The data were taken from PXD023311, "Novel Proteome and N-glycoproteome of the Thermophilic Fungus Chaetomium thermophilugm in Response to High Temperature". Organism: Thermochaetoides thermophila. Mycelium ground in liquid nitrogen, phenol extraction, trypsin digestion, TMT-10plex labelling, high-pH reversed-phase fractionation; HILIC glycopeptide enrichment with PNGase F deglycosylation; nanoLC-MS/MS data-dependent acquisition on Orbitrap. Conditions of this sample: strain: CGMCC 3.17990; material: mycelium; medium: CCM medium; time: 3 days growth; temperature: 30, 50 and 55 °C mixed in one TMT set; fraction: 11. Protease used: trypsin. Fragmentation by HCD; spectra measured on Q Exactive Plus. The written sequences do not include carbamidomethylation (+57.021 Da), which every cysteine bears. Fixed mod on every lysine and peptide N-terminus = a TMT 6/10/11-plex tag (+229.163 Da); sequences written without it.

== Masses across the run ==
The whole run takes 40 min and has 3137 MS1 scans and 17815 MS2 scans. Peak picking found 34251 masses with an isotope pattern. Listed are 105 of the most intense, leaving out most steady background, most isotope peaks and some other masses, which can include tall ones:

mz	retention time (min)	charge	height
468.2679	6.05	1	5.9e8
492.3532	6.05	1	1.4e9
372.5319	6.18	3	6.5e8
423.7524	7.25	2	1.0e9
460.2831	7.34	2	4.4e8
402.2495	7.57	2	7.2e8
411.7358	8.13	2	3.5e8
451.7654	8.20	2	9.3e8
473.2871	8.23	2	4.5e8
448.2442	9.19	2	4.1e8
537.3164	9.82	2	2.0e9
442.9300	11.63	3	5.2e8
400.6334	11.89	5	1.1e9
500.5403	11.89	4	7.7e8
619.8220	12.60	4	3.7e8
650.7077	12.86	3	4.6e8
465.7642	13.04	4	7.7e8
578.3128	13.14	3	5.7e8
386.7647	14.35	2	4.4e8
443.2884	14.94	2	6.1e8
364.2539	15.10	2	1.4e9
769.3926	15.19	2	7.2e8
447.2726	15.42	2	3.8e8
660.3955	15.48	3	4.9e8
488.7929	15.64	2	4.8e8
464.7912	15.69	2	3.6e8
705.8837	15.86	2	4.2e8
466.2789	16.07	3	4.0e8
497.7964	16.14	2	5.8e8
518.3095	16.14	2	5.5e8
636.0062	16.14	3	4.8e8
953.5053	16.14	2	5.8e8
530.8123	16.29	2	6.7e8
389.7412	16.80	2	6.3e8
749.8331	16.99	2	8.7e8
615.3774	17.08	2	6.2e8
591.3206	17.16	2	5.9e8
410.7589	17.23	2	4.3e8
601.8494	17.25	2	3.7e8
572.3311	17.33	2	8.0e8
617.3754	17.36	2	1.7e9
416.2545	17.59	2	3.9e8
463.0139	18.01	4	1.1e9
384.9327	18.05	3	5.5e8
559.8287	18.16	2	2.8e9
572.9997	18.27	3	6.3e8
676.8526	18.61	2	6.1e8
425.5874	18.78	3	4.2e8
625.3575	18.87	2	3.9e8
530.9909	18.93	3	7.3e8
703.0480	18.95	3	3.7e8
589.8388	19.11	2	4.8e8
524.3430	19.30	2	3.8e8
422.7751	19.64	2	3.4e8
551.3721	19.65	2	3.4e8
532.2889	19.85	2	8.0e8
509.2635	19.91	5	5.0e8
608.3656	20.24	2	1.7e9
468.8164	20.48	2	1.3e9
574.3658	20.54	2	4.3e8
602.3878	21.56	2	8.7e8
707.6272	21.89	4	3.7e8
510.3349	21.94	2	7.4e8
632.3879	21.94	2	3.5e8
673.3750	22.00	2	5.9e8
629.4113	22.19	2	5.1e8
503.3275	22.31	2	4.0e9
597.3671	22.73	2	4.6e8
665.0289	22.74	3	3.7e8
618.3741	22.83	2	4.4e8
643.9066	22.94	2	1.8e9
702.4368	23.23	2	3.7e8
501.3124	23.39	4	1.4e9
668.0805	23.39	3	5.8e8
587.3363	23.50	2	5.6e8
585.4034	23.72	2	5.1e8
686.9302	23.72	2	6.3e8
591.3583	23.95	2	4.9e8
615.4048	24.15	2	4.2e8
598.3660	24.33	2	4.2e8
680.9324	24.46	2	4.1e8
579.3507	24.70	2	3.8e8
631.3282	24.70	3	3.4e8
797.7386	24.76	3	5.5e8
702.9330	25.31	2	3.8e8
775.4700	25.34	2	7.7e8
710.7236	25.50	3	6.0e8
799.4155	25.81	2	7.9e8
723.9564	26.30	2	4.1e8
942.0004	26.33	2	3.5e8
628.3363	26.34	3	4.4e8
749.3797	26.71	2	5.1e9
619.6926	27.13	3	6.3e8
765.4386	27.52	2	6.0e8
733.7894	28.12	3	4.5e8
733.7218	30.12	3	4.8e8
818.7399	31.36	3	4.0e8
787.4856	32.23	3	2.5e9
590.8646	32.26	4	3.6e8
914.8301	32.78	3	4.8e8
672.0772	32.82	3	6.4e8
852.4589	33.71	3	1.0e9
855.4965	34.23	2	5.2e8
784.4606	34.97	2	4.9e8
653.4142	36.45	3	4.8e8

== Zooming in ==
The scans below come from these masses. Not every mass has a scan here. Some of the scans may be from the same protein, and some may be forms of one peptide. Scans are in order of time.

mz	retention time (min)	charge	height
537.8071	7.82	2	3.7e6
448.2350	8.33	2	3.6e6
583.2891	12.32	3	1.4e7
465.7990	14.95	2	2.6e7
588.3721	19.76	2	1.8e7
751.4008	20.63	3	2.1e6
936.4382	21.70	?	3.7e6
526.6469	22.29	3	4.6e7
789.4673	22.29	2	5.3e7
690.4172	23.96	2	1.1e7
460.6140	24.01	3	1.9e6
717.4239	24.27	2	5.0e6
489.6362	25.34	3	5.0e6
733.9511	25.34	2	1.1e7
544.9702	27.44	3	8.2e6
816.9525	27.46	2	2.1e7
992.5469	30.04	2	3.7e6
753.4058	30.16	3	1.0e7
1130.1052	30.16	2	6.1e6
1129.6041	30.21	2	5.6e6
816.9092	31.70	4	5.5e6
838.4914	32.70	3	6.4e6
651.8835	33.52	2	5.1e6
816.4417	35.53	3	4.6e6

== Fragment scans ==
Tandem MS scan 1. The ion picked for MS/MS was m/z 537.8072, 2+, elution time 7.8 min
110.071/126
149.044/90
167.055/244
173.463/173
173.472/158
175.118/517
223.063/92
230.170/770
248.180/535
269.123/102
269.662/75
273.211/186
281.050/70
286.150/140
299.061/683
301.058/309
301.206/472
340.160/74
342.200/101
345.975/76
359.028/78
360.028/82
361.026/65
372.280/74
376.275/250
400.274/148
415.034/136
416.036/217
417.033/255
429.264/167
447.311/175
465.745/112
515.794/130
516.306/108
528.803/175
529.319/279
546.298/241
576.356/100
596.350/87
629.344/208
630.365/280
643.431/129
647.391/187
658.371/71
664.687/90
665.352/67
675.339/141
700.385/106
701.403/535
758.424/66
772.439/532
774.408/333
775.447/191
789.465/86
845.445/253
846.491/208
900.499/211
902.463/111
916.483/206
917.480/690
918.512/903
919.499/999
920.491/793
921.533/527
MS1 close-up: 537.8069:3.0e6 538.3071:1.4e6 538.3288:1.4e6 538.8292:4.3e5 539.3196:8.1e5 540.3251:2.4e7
Putative peptide: AVETAAQR
P(correct): 99%
Source protein: Endosomal peripheral membrane protein (CTHT_0041720, G0SAB9, Chaetomium thermophilum)
Peak annotations: 175.12 [y_1], 230.17 [intact tag], 273.21 [a_1], 286.15 [y_2-NH3], 301.21 [b_1], 372.28 [a_2], 400.27 [b_2], 528.80 [precursor-H2O 2+], 529.32 [b_3], 546.30 [y_5], 630.37 [b_4], 675.34 [y_6], 701.40 [b_5], 772.44 [b_6], 774.41 [y_7], 900.50 [b_7]

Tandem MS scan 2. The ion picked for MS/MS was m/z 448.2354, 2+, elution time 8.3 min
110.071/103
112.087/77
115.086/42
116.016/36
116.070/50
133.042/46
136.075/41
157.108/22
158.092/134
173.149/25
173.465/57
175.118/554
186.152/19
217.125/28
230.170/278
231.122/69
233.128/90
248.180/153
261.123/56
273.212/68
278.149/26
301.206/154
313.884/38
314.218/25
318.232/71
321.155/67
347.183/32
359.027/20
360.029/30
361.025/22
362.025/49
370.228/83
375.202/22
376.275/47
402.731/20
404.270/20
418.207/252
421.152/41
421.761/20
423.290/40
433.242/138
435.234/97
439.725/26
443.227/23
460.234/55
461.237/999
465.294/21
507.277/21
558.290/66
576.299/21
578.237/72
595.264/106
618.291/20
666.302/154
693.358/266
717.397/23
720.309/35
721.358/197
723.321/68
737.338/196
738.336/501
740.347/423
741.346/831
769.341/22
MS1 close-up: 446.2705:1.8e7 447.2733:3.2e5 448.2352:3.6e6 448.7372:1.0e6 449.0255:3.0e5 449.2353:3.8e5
Putative peptide: no reliable match

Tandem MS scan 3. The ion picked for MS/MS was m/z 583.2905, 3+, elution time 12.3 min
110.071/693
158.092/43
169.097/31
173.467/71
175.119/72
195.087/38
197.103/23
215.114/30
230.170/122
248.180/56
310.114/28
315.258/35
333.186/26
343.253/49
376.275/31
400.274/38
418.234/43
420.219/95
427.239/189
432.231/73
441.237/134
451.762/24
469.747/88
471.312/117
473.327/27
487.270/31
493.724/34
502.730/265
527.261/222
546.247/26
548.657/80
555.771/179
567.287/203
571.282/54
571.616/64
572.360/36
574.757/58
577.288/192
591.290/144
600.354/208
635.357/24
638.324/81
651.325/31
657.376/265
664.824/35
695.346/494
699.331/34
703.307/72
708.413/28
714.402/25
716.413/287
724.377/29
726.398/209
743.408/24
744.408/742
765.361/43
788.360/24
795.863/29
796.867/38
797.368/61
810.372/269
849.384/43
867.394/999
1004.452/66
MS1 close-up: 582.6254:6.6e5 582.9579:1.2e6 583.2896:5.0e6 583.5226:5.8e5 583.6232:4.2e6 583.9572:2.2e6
Putative peptide: IGAEGSHGDGAFSTGR
P(correct): 99%
Source protein: Uncharacterized protein (CTHT_0057380, G0SCI7, Chaetomium thermophilum)
Peak annotations: 110.07 [immonium H], 158.09 [y_1-NH3], 175.12 [y_1], 195.09 [int(HG)], 215.11 [y_2-NH3], 230.17 [intact tag], 310.11 [int(HGD)], 315.26 [a_1], 333.19 [y_3], 343.25 [b_1], 400.27 [b_2], 420.22 [y_4], 432.23 [b_7-H2O 2+], 441.24 [b_7 2+], 469.75 [b_8 2+], 471.31 [b_3], 493.72 [y_10-H2O 2+], 502.73 [y_10 2+], 527.26 [b_9 2+], 546.25 [y_11 2+], 555.77 [b_10 2+], 567.29 [y_5], 572.36 [a_4], 574.76 [y_12 2+], 577.29 [precursor-H2O 3+], 591.29 [b_11 2+], 600.35 [b_4], 638.32 [y_6], 657.38 [b_5], 664.82 [b_12 2+], 695.35 [y_7], 699.33 [b_13-H2O 2+], 703.31 [y_15 2+], 716.41 [a_6], 726.40 [b_6-H2O], 744.41 [b_6], 810.37 [y_8], 849.38 [y_9-H2O], 867.39 [y_9], 1004.45 [y_10]

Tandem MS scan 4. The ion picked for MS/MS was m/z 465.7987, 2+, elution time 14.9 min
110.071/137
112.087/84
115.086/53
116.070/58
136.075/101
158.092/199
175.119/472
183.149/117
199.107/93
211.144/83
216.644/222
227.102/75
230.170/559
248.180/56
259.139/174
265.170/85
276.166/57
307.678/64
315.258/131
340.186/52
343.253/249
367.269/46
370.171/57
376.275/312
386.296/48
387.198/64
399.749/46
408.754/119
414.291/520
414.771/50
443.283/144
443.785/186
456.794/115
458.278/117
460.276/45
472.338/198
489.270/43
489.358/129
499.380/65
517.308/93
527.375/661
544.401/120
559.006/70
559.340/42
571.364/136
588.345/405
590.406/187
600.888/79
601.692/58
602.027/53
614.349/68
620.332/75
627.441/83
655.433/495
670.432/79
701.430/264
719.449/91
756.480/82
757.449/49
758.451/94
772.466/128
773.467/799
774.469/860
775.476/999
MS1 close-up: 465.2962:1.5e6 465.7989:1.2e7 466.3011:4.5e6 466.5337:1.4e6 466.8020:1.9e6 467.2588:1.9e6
Putative peptide: not identified

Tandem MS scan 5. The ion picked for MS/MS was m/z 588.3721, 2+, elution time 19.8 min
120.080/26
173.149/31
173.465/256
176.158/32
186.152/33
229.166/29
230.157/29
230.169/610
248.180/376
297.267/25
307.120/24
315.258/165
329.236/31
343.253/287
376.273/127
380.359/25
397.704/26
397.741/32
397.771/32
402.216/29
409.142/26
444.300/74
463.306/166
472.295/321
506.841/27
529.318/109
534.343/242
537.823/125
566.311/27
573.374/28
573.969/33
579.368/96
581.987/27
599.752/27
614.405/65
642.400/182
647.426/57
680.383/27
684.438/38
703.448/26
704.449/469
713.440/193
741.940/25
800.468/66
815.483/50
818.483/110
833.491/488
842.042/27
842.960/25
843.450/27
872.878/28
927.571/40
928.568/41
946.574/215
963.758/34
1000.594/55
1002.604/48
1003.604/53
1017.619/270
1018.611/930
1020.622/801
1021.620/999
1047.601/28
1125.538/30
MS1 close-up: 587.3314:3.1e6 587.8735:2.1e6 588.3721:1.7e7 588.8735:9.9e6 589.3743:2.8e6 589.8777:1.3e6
Putative peptide: LEGLASK
P(correct): 99%
Source protein: Putative tata-box binding protein (CTHT_0042720, G0SAL6, Chaetomium thermophilum)
Peak annotations: 230.17 [intact tag], 315.26 [a_1], 343.25 [b_1], 376.27 [y_1], 444.30 [a_2], 463.31 [y_2], 472.30 [b_2], 529.32 [b_3], 534.34 [y_3], 579.37 [precursor-H2O 2+], 614.41 [a_4], 642.40 [b_4], 647.43 [y_4], 704.45 [y_5], 713.44 [b_5], 800.47 [b_6], 815.48 [y_6-H2O], 833.49 [y_6]

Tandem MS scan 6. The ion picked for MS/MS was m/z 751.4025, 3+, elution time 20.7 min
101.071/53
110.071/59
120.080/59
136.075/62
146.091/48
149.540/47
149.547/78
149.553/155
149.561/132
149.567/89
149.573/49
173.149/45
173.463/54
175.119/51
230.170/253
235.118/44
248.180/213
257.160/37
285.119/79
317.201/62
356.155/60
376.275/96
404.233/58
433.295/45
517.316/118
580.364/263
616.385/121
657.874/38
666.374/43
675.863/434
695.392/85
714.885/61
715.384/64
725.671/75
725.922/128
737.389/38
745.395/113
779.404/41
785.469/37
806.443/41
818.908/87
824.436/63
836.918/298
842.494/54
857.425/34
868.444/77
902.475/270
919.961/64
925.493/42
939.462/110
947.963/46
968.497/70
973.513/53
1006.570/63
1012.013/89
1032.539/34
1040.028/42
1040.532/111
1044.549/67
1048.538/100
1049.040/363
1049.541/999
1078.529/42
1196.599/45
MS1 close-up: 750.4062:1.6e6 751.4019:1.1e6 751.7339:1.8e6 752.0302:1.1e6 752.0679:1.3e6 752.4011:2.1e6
Putative peptide: SSLVGNDAALRDEDFGK
P(correct): 99%
Source protein: Pectate lyase domain-containing protein (CTHT_0019340, G0S320, Chaetomium thermophilum)
Peak annotations: 120.08 [immonium F], 230.17 [intact tag], 317.20 [b_1], 376.28 [y_1], 404.23 [b_2], 433.30 [y_2], 517.32 [b_3], 580.36 [y_3], 616.39 [b_4], 675.86 [y_10 2+], 695.39 [y_4], 714.89 [b_12 2+], 715.38 [b_12 2+ iso1], 745.40 [precursor-H2O 3+], 779.40 [b_13 2+], 818.91 [y_13 2+], 824.44 [y_5], 836.92 [b_14 2+], 868.44 [y_14 2+], 902.48 [b_7], 939.46 [y_6], 968.50 [y_16 2+], 973.51 [b_8], 1044.55 [b_9], 1078.53 [y_7-NH3]

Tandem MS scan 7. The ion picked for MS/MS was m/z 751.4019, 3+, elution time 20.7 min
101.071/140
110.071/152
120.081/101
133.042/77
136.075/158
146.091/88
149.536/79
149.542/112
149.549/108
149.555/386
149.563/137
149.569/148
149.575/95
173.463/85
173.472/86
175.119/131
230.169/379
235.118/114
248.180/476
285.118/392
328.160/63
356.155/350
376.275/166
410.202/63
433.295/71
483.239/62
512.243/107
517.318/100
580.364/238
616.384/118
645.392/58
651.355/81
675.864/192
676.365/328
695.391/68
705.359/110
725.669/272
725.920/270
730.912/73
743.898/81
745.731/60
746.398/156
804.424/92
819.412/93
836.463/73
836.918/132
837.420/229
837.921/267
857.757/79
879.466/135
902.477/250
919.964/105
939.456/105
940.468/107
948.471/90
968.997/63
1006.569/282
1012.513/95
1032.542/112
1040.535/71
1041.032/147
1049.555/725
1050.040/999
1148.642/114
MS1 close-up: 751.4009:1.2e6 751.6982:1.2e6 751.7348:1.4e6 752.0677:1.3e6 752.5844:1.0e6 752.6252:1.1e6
The same precursor as scan 6 and at about the same time. The peaks in common include that scan's b_7, b_14 2+, y_1, y_2, y_3, y_4, y_6 and y_10 2+.
Putative peptide: SSLVGNDAALRDEDFGK
P(correct): 90%
Source protein: Pectate lyase domain-containing protein (CTHT_0019340, G0S320, Chaetomium thermophilum)
Peak annotations: 120.08 [immonium F], 230.17 [intact tag], 376.28 [y_1], 433.30 [y_2], 517.32 [b_3], 580.36 [y_3], 616.38 [b_4], 675.86 [y_10 2+], 695.39 [y_4], 745.73 [precursor-NH3 3+], 836.92 [b_14 2+], 837.42 [b_14 2+ iso1], 837.92 [b_14 2+ iso2], 902.48 [b_7], 939.46 [y_6], 940.47 [y_6 iso1]

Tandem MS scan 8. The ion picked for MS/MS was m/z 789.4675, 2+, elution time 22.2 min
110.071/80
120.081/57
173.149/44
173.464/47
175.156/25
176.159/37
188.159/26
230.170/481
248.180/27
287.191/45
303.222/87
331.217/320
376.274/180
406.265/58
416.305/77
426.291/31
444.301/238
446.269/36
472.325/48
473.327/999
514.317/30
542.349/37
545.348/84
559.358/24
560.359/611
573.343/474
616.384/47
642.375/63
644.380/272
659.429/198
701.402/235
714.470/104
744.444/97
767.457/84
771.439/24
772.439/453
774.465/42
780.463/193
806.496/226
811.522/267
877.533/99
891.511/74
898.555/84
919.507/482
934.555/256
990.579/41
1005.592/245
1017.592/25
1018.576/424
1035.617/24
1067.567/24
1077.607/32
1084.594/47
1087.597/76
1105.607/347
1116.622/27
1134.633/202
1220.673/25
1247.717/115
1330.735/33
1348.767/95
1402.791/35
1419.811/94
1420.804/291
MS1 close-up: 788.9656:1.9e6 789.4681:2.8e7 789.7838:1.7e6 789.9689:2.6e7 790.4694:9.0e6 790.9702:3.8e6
Putative peptide: TIEAGAFVSPK
P(correct): 99%
Source protein: hydroxymethylglutaryl-CoA lyase (CTHT_0015700, G0S221, Chaetomium thermophilum)
Peak annotations: 120.08 [immonium F], 230.17 [intact tag], 303.22 [a_1], 331.22 [b_1], 376.27 [y_1], 416.31 [a_2], 426.29 [b_2-H2O], 444.30 [b_2], 473.33 [y_2], 542.35 [y_3-H2O], 545.35 [a_3], 560.36 [y_3], 573.34 [b_3], 616.38 [a_4], 644.38 [b_4], 659.43 [y_4], 701.40 [b_5], 744.44 [a_6], 772.44 [b_6], 780.46 [precursor-H2O 2+], 806.50 [y_5], 877.53 [y_6], 891.51 [a_7], 919.51 [b_7], 934.56 [y_7], 990.58 [a_8], 1005.59 [y_8], 1018.58 [b_8], 1077.61 [a_9], 1087.60 [b_9-H2O], 1105.61 [b_9], 1116.62 [y_9-H2O], 1134.63 [y_9], 1247.72 [y_10]

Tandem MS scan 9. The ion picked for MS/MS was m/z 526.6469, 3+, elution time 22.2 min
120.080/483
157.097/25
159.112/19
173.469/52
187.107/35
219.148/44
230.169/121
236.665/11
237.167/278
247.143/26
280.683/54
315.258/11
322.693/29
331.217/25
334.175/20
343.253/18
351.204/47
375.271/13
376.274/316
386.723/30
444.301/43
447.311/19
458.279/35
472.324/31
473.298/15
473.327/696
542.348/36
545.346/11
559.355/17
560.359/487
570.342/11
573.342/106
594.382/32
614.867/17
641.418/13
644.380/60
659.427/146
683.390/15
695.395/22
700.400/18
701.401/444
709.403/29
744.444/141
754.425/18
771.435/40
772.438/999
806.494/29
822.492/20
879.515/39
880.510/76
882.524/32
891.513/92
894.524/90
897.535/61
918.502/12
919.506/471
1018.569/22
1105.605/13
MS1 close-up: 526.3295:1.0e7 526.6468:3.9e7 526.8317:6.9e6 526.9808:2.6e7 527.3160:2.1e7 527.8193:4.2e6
The same neutral mass as scan 8, at another charge and at about the same time. Shared peaks include scan 8's b_7, b_8, b_9, y_1, y_2, y_3, y_4 and y_5.
Putative peptide: TIEAGAFVSPK
P(correct): 99%
Source protein: hydroxymethylglutaryl-CoA lyase (CTHT_0015700, G0S221, Chaetomium thermophilum)
Peak annotations: 120.08 [immonium F], 159.11 [int(VS-CO)], 187.11 [int(VS)], 219.15 [int(FV-CO)], 230.17 [intact tag], 237.17 [y_2 2+], 247.14 [int(FV)], 280.68 [y_3 2+], 331.22 [b_1], 334.18 [int(FVS)], 376.27 [y_1], 444.30 [b_2], 473.33 [y_2], 542.35 [y_3-H2O], 545.35 [a_3], 560.36 [y_3], 573.34 [b_3], 641.42 [y_4-H2O], 644.38 [b_4], 659.43 [y_4], 683.39 [b_5-H2O], 701.40 [b_5], 744.44 [a_6], 754.43 [b_6-H2O], 772.44 [b_6], 806.49 [y_5], 891.51 [a_7], 919.51 [b_7], 1018.57 [b_8], 1105.61 [b_9]

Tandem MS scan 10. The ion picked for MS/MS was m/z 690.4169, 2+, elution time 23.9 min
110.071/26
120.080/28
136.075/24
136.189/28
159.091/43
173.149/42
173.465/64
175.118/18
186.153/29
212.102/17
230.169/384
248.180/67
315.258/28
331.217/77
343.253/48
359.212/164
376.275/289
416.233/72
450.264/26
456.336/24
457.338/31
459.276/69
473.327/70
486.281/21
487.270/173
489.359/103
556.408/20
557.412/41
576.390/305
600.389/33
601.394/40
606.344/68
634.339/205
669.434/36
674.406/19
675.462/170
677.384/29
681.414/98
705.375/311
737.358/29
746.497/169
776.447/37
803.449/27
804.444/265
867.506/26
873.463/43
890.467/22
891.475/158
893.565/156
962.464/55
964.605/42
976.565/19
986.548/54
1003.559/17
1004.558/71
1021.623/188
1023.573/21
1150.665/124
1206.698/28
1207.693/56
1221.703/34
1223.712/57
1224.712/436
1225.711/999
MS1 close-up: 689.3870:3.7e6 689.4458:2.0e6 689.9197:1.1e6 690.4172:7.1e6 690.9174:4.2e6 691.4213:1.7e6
Putative peptide: EGAFAVSLK
P(correct): 99%
Source protein: DUF2264 domain-containing protein (CTHT_0028140, G0S7H3, Chaetomium thermophilum)
Peak annotations: 120.08 [immonium F], 230.17 [intact tag], 331.22 [a_1], 359.21 [b_1], 376.28 [y_1], 416.23 [b_2], 459.28 [a_3], 487.27 [b_3], 489.36 [y_2], 576.39 [y_3], 606.34 [a_4], 634.34 [b_4], 675.46 [y_4], 677.38 [a_5], 681.41 [precursor-H2O 2+], 705.38 [b_5], 746.50 [y_5], 776.45 [a_6], 804.44 [b_6], 873.46 [b_7-H2O], 891.48 [b_7], 893.57 [y_6], 964.61 [y_7], 976.57 [a_8], 986.55 [b_8-H2O], 1004.56 [b_8], 1021.62 [y_8]

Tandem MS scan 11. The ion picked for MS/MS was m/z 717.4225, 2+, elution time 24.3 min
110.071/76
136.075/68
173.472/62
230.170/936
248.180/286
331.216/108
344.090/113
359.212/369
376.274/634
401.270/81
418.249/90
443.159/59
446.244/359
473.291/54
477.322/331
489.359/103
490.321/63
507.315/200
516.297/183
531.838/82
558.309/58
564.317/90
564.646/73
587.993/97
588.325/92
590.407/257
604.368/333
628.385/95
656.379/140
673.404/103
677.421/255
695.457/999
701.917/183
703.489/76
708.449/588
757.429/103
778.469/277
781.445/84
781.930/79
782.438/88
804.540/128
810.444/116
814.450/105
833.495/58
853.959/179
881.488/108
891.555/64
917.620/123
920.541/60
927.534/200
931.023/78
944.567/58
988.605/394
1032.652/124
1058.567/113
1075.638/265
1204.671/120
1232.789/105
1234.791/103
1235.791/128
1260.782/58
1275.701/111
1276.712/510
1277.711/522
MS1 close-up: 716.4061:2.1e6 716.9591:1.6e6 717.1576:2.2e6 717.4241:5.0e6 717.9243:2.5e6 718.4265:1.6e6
Putative peptide: ESPITGLMK
P(correct): 99%
Source protein: NAD-dependent epimerase/dehydratase domain-containing protein (CTHT_0024870, G0S5N2, Chaetomium thermophilum)
Peak annotations: 230.17 [intact tag], 331.22 [a_1], 359.21 [b_1], 376.27 [y_1], 418.25 [a_2], 446.24 [b_2], 507.32 [y_2], 628.39 [a_4], 656.38 [b_4], 677.42 [y_4], 757.43 [b_5], 778.47 [y_5], 814.45 [b_6], 891.56 [y_6], 927.53 [b_7], 988.61 [y_7], 1058.57 [b_8], 1075.64 [y_8]

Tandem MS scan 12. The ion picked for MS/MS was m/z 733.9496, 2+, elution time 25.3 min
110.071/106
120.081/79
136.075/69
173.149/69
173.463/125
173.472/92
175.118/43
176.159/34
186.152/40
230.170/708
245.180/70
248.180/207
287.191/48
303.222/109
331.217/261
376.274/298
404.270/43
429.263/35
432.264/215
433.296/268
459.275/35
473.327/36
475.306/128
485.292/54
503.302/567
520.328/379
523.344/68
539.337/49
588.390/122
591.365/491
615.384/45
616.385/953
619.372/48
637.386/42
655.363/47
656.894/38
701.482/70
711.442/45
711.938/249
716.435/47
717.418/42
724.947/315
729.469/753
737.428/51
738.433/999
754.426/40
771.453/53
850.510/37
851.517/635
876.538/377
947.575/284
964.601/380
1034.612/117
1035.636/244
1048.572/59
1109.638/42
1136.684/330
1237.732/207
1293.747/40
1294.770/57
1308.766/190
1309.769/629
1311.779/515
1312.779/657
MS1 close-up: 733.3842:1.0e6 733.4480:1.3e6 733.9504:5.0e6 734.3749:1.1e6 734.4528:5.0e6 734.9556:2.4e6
Putative peptide: TTALIFASGK
P(correct): 99%
Source protein: Putative tata-box binding protein (CTHT_0042720, G0SAL6, Chaetomium thermophilum)
Peak annotations: 120.08 [immonium F], 230.17 [intact tag], 303.22 [a_1], 331.22 [b_1], 376.27 [y_1], 404.27 [a_2], 432.26 [b_2], 433.30 [y_2], 475.31 [a_3], 485.29 [b_3-H2O], 503.30 [b_3], 520.33 [y_3], 588.39 [a_4], 591.37 [y_4], 616.39 [b_4], 724.95 [precursor-H2O 2+], 729.47 [b_5], 738.43 [y_5], 851.52 [y_6], 876.54 [b_6], 947.58 [b_7], 964.60 [y_7], 1034.61 [b_8], 1035.64 [y_8], 1136.68 [y_9]

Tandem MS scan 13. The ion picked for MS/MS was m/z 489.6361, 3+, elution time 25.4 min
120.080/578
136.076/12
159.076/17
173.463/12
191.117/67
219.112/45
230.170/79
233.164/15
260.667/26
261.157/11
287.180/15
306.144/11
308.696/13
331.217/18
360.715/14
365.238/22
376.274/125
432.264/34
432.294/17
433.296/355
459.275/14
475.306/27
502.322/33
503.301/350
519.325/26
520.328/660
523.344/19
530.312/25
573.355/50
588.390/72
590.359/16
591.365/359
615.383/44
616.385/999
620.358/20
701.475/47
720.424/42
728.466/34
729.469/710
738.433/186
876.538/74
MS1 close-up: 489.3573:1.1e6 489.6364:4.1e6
Same neutral mass as scan 12, at another charge and at about the same time. The peaks in common include that scan's b_4, b_5, b_6, y_1, y_2, y_3, y_4 and y_5.
Putative peptide: TTALIFASGK
P(correct): 99%
Source protein: Putative tata-box binding protein (CTHT_0042720, G0SAL6, Chaetomium thermophilum)
Peak annotations: 120.08 [immonium F], 159.08 [int(AS)], 191.12 [int(FA-CO)], 219.11 [int(FA)], 230.17 [intact tag], 233.16 [int(IF-CO)], 260.67 [y_3 2+], 261.16 [int(IF)], 287.18 [y_4-H2O 2+], 306.14 [int(FAS)], 331.22 [b_1], 360.72 [y_5-H2O 2+], 376.27 [y_1], 432.26 [b_2], 433.30 [y_2], 475.31 [a_3], 502.32 [y_3-H2O], 503.30 [b_3], 520.33 [y_3], 573.36 [y_4-H2O], 588.39 [a_4], 591.37 [y_4], 616.39 [b_4], 701.48 [a_5], 720.42 [y_5-H2O], 729.47 [b_5], 738.43 [y_5], 876.54 [b_6]

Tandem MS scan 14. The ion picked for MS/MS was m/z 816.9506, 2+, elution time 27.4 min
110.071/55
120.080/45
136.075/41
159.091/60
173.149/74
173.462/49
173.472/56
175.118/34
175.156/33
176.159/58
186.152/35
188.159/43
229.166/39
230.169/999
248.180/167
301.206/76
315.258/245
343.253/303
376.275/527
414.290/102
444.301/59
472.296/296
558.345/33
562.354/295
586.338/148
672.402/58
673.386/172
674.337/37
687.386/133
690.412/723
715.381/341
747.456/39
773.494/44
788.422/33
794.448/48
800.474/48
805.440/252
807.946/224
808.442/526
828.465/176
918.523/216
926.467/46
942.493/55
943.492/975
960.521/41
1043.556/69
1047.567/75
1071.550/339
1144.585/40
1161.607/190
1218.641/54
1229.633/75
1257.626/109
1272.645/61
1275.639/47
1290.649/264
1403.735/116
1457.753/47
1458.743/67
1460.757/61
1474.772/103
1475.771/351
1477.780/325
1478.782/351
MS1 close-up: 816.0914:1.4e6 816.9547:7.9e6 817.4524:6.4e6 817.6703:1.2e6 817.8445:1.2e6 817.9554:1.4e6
Putative peptide: IENELDQWK
P(correct): 99%
Source protein: Nuclease-like protein (CTHT_0061690, G0SFD8, Chaetomium thermophilum)
Peak annotations: 159.09 [immonium W], 230.17 [intact tag], 315.26 [a_1], 343.25 [b_1], 376.28 [y_1], 444.30 [a_2], 472.30 [b_2], 558.35 [a_3], 562.35 [y_2], 586.34 [b_3], 672.40 [y_3-H2O], 673.39 [y_3-NH3], 687.39 [a_4], 690.41 [y_3], 715.38 [b_4], 800.47 [a_5], 805.44 [y_4], 807.95 [precursor-H2O 2+], 808.44 [precursor-NH3 2+], 828.47 [b_5], 918.52 [y_5], 926.47 [b_6-NH3], 943.49 [b_6], 1043.56 [a_7], 1047.57 [y_6], 1071.55 [b_7], 1144.59 [y_7-NH3], 1161.61 [y_7], 1229.63 [a_8], 1257.63 [b_8], 1272.65 [y_8-H2O], 1290.65 [y_8]

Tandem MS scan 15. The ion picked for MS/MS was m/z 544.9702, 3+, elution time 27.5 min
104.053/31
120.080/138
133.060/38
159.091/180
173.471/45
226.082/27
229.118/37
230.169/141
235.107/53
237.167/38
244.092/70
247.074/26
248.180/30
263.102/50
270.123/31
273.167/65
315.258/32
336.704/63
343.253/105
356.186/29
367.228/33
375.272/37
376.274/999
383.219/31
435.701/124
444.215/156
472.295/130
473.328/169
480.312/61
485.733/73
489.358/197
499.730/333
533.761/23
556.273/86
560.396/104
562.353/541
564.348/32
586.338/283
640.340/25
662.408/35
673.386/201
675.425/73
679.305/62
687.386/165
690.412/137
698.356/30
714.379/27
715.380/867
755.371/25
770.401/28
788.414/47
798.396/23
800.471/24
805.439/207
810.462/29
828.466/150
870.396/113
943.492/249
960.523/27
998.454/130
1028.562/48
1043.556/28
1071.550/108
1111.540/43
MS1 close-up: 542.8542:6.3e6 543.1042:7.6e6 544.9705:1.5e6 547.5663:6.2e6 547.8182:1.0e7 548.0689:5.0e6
Same neutral mass as scan 14, in a different charge state and at about the same time. Recurring here: scan 14's b_4, b_5, b_6, b_7, y_1, y_2, y_3 and y_4.
Putative peptide: IENELDQWK
P(correct): 99%
Source protein: Nuclease-like protein (CTHT_0061690, G0SFD8, Chaetomium thermophilum)
Peak annotations: 159.09 [immonium W], 226.08 [int(EN-H2O)], 229.12 [int(LD)], 230.17 [intact tag], 244.09 [int(EN)], 273.17 [y_2-NH3 2+], 315.26 [a_1], 343.25 [b_1], 376.27 [y_1], 472.30 [b_2], 562.35 [y_2], 586.34 [b_3], 673.39 [y_3-NH3], 687.39 [a_4], 690.41 [y_3], 698.36 [b_4-NH3], 715.38 [b_4], 788.41 [y_4-NH3], 800.47 [a_5], 805.44 [y_4], 828.47 [b_5], 943.49 [b_6], 1043.56 [a_7], 1071.55 [b_7]
Looks chimeric with: HICDDQLMDFDALK (4+, m/z 545.53): 480.31 [b_2], 489.36 [y_2], 560.40 [y_3], 640.34 [b_3], 675.43 [y_4], 755.37 [b_4], 870.40 [b_5], 998.45 [b_6], 1111.54 [b_7]

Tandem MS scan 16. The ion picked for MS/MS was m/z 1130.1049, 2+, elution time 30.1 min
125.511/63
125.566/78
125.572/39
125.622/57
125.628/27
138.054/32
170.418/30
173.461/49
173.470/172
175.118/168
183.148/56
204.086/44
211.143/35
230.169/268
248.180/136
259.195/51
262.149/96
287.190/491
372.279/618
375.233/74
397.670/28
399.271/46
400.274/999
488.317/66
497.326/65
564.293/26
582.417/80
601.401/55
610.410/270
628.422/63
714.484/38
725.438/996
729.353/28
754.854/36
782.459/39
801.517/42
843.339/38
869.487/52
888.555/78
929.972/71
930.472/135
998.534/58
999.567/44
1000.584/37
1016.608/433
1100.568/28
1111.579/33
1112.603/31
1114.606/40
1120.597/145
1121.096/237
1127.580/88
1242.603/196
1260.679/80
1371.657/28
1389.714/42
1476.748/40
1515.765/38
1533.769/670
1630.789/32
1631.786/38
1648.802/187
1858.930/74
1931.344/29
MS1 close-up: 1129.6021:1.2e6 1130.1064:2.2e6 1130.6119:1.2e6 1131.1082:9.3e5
Putative peptide: GLPLN(+0.98)GSEEDQSSLLLISR with an M+1 precursor
P(correct): 90%
Source protein: Nuclease-like protein (CTHT_0061690, G0SFD8, Chaetomium thermophilum)
Peak annotations: 175.12 [y_1], 183.15 [int(LP-CO)], 211.14 [int(LP)], 230.17 [intact tag], 259.20 [a_1], 262.15 [y_2], 287.19 [b_1], 372.28 [a_2], 375.23 [y_3], 400.27 [b_2], 488.32 [y_4], 497.33 [b_3], 582.42 [a_4], 601.40 [y_5], 610.41 [b_4], 714.48 [y_6], 725.44 [b_5], 782.46 [b_6], 801.52 [y_7], 869.49 [b_7], 888.56 [y_8], 929.97 [y_17 2+], 930.47 [y_17 2+ iso1], 998.53 [b_8], 1016.61 [y_9], 1114.61 [y_10-NH3], 1120.60 [precursor-H2O 2+], 1121.10 [precursor-NH3 2+], 1127.58 [b_9], 1242.60 [b_10], 1260.68 [y_11], 1389.71 [y_12], 1476.75 [y_13], 1515.77 [y_14-H2O], 1533.77 [y_14], 1630.79 [y_15-H2O], 1631.79 [y_15-H2O iso1], 1648.80 [y_15], 1858.93 [y_17]

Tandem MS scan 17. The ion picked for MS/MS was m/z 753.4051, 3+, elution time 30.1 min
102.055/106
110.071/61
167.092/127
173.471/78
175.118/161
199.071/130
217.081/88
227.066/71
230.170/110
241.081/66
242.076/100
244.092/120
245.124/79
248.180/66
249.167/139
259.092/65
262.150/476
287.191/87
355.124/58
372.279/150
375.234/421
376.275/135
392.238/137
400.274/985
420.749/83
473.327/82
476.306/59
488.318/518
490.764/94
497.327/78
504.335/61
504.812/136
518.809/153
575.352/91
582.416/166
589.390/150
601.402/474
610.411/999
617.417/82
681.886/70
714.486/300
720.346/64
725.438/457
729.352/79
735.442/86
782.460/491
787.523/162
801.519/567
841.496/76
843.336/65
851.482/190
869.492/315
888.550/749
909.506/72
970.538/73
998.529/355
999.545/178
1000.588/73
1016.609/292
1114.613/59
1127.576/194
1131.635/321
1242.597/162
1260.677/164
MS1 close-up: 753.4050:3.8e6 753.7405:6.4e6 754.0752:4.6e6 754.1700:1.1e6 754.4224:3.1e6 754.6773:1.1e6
Putative peptide: GLPLN(+0.98)GSEEDQSSLLLISR
P(correct): 99%
Source protein: Nuclease-like protein (CTHT_0061690, G0SFD8, Chaetomium thermophilum)
Peak annotations: 102.06 [immonium E], 175.12 [y_1], 199.07 [int(SE-H2O)], 217.08 [int(SE)], 230.17 [intact tag], 241.08 [int(EE-H2O)], 244.09 [int(DQ)], 245.12 [y_2-NH3], 259.09 [int(EE)], 262.15 [y_2], 287.19 [b_1], 372.28 [a_2], 375.23 [y_3], 400.27 [b_2], 488.32 [y_4], 497.33 [b_3], 582.42 [a_4], 601.40 [y_5], 610.41 [b_4], 714.49 [y_6], 725.44 [b_5], 782.46 [b_6], 801.52 [y_7], 841.50 [a_7], 851.48 [b_7-H2O], 869.49 [b_7], 888.55 [y_8], 970.54 [a_8], 998.53 [b_8], 1016.61 [y_9], 1114.61 [y_10-NH3], 1127.58 [b_9], 1131.64 [y_10], 1242.60 [b_10], 1260.68 [y_11]

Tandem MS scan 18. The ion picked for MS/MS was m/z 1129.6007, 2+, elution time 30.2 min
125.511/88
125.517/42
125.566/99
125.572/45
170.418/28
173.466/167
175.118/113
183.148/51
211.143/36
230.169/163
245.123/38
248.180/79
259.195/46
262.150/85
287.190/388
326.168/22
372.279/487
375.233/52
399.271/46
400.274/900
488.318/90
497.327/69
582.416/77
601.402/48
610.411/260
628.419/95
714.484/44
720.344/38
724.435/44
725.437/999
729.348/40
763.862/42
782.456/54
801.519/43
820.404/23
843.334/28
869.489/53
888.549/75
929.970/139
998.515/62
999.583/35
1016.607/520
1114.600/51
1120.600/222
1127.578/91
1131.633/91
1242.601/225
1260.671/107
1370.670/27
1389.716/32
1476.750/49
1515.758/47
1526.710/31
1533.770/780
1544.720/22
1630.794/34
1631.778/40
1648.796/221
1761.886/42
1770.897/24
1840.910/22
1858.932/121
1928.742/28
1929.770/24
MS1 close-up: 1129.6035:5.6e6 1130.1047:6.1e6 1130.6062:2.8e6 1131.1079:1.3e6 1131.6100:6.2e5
The same neutral mass as scan 17, at another charge and at about the same time. Recurring here: scan 17's y_4, y_5, y_6, y_7, y_8, y_9, y_10 and y_11.
Putative peptide: GLPLN(+0.98)GSEEDQSSLLLISR
P(correct): 99%
Source protein: Nuclease-like protein (CTHT_0061690, G0SFD8, Chaetomium thermophilum)
Peak annotations: 175.12 [y_1], 183.15 [int(LP-CO)], 211.14 [int(LP)], 230.17 [intact tag], 245.12 [y_2-NH3], 259.20 [a_1], 262.15 [y_2], 287.19 [b_1], 326.17 [int(PLN(+0.98))], 372.28 [a_2], 375.23 [y_3], 400.27 [b_2], 488.32 [y_4], 497.33 [b_3], 582.42 [a_4], 601.40 [y_5], 610.41 [b_4], 714.48 [y_6], 725.44 [b_5], 782.46 [b_6], 801.52 [y_7], 869.49 [b_7], 888.55 [y_8], 929.97 [y_17 2+], 999.58 [y_9-NH3], 1016.61 [y_9], 1114.60 [y_10-NH3], 1120.60 [precursor-H2O 2+], 1127.58 [b_9], 1131.63 [y_10], 1242.60 [b_10], 1260.67 [y_11], 1370.67 [b_11], 1389.72 [y_12], 1476.75 [y_13], 1515.76 [y_14-H2O], 1526.71 [b_13-H2O], 1533.77 [y_14], 1544.72 [b_13], 1630.79 [y_15-H2O], 1631.78 [y_15-NH3], 1648.80 [y_15], 1761.89 [y_16], 1770.90 [b_15], 1840.91 [y_17-H2O], 1858.93 [y_17]

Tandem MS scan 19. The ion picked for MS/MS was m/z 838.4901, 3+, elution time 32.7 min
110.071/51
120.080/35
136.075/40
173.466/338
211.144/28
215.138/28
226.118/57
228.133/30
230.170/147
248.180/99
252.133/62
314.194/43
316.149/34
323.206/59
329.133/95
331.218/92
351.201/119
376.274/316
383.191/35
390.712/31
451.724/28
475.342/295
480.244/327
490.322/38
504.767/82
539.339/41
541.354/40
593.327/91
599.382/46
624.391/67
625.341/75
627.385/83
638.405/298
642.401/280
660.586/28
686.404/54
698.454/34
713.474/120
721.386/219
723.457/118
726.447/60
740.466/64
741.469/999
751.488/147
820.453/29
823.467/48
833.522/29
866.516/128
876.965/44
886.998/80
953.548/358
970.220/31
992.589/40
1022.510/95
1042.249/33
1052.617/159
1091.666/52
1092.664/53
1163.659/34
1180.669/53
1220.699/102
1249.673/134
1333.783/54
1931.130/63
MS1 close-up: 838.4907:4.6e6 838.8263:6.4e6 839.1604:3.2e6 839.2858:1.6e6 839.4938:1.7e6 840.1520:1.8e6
Putative peptide: TPITVPPGVELQVSDLYVK
P(correct): 99%
Source protein: Large ribosomal subunit protein uL6m (CTHT_0043460, G0S8U5, Chaetomium thermophilum)
Peak annotations: 136.08 [immonium Y], 211.14 [int(PI)], 215.14 [int(IT)], 228.13 [int(QV)], 230.17 [intact tag], 252.13 [int(PPG)], 316.15 [int(SDL)], 331.22 [b_1], 351.20 [int(VPPG)], 376.27 [y_1], 383.19 [int(PGVE)], 475.34 [y_2], 480.24 [int(PPGVE)], 541.35 [b_3], 593.33 [int(PPGVEL)], 624.39 [b_4-H2O], 638.41 [y_3], 642.40 [b_4], 713.47 [a_5], 723.46 [b_5-H2O], 741.47 [b_5], 751.49 [y_4], 866.52 [y_5], 887.00 [y_14 2+], 953.55 [y_6], 992.59 [b_8], 1052.62 [y_7], 1091.67 [b_9], 1092.66 [b_9 iso1], 1163.66 [y_8-NH3], 1180.67 [y_8], 1220.70 [b_10], 1333.78 [b_11]

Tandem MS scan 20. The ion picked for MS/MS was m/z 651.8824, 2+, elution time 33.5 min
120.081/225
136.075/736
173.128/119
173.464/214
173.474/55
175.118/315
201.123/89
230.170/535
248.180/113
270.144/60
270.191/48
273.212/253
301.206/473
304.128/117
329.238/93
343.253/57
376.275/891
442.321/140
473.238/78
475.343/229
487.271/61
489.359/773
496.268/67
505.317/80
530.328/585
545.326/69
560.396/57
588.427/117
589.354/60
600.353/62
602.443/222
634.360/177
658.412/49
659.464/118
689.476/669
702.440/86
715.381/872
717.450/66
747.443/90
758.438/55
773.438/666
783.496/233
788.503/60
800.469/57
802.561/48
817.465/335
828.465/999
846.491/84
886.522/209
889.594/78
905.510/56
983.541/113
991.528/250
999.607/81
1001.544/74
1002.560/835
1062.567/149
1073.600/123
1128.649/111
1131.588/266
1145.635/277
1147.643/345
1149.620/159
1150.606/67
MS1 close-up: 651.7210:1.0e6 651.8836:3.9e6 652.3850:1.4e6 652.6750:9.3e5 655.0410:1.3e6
Putative peptide: APFLDLLER
P(correct): 99%
Source protein: Uncharacterized protein (CTHT_0067380, G0SGS4, Chaetomium thermophilum)
Peak annotations: 120.08 [immonium F], 175.12 [y_1], 230.17 [intact tag], 273.21 [a_1], 301.21 [b_1], 473.24 [int(PFLD)], 530.33 [y_4], 545.33 [b_3], 658.41 [b_4], 758.44 [y_6], 773.44 [b_5], 886.52 [b_6], 905.51 [y_7], 999.61 [b_7], 1002.56 [y_8], 1128.65 [b_8]

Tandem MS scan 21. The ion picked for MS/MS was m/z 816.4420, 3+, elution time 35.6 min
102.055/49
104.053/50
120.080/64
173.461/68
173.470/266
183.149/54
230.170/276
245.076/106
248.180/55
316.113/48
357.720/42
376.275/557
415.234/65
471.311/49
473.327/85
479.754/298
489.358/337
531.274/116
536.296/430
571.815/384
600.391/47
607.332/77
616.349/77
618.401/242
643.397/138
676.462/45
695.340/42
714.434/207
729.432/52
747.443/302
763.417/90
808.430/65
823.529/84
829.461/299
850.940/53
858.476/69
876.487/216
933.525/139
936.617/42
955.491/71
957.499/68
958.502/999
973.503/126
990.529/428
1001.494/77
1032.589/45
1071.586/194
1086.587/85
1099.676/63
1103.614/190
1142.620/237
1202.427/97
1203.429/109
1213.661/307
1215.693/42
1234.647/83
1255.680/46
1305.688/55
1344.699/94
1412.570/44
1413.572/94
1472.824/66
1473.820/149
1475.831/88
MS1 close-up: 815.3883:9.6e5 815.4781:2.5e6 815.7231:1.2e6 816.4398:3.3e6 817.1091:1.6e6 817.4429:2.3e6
Putative peptide: LQTAADELAAMLNEEELK
P(correct): 99%
Source protein: Putative ADP-ribosylation factor (CTHT_0027120, G0S6W6, Chaetomium thermophilum)
Peak annotations: 102.06 [immonium E], 104.05 [immonium M], 230.17 [intact tag], 245.08 [int(DE)], 316.11 [int(ADE)], 376.28 [y_1], 471.31 [b_2], 489.36 [y_2], 600.39 [y_3-H2O], 618.40 [y_3], 643.40 [b_4], 714.43 [b_5], 729.43 [y_4-H2O], 747.44 [y_4], 829.46 [b_6], 858.48 [y_5-H2O], 876.49 [y_5], 958.50 [b_7], 973.50 [y_6-NH3], 990.53 [y_6], 1071.59 [b_8], 1086.59 [y_7-NH3], 1103.61 [y_7], 1142.62 [b_9], 1213.66 [b_10], 1234.65 [y_8], 1305.69 [y_9], 1344.70 [b_11]

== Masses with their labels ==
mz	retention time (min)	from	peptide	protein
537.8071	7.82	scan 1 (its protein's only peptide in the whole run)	AVETAAQR	Endosomal peripheral membrane protein (G0SAB9) (rests on one peptide)
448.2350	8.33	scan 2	no label	-
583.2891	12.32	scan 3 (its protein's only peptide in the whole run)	IGAEGSHGDGAFSTGR	Uncharacterized protein (G0SCI7) (rests on one peptide)
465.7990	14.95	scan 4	no label	-
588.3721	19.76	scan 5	LEGLASK	Putative tata-box binding protein (G0SAL6)
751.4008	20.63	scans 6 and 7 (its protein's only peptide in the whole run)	SSLVGNDAALRDEDFGK	Pectate lyase domain-containing protein (G0S320) (rests on one peptide)
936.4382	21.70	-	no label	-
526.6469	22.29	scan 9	TIEAGAFVSPK	hydroxymethylglutaryl-CoA lyase (G0S221)
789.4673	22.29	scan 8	TIEAGAFVSPK	hydroxymethylglutaryl-CoA lyase (G0S221)
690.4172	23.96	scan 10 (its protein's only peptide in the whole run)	EGAFAVSLK	DUF2264 domain-containing protein (G0S7H3) (rests on one peptide)
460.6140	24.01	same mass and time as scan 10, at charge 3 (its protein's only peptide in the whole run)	EGAFAVSLK	DUF2264 domain-containing protein (G0S7H3) (rests on one peptide)
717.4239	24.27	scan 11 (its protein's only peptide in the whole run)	ESPITGLMK	NAD-dependent epimerase/dehydratase domain-containing protein (G0S5N2) (rests on one peptide)
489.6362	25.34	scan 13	TTALIFASGK	Putative tata-box binding protein (G0SAL6)
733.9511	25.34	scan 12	TTALIFASGK	Putative tata-box binding protein (G0SAL6)
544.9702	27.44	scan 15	IENELDQWK	Nuclease-like protein (G0SFD8)
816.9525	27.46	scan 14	IENELDQWK	Nuclease-like protein (G0SFD8)
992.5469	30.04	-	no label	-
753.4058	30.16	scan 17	GLPLN(+0.98)GSEEDQSSLLLISR	Nuclease-like protein (G0SFD8)
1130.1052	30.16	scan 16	GLPLN(+0.98)GSEEDQSSLLLISR with an M+1 precursor	Nuclease-like protein (G0SFD8)
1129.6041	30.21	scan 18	GLPLN(+0.98)GSEEDQSSLLLISR	Nuclease-like protein (G0SFD8)
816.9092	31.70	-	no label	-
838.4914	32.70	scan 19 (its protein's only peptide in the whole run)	TPITVPPGVELQVSDLYVK	Large ribosomal subunit protein uL6m (G0S8U5) (rests on one peptide)
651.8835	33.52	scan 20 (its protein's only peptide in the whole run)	APFLDLLER	Uncharacterized protein (G0SGS4) (rests on one peptide)
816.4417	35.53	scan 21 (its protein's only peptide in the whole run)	LQTAADELAAMLNEEELK	Putative ADP-ribosylation factor (G0S6W6) (rests on one peptide)

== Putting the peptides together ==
- Scans 5, 12 and 13: 2 peptides of Putative tata-box binding protein (CTHT_0042720, G0SAL6, Chaetomium thermophilum). These scans cover residues 126-135 and 187-193 of its 255 residues.
- Scans 14, 15, 16, 17 and 18: 2 peptides of Nuclease-like protein (CTHT_0061690, G0SFD8, Chaetomium thermophilum). These scans cover residues 64-72 and 557-575 of its 733 residues.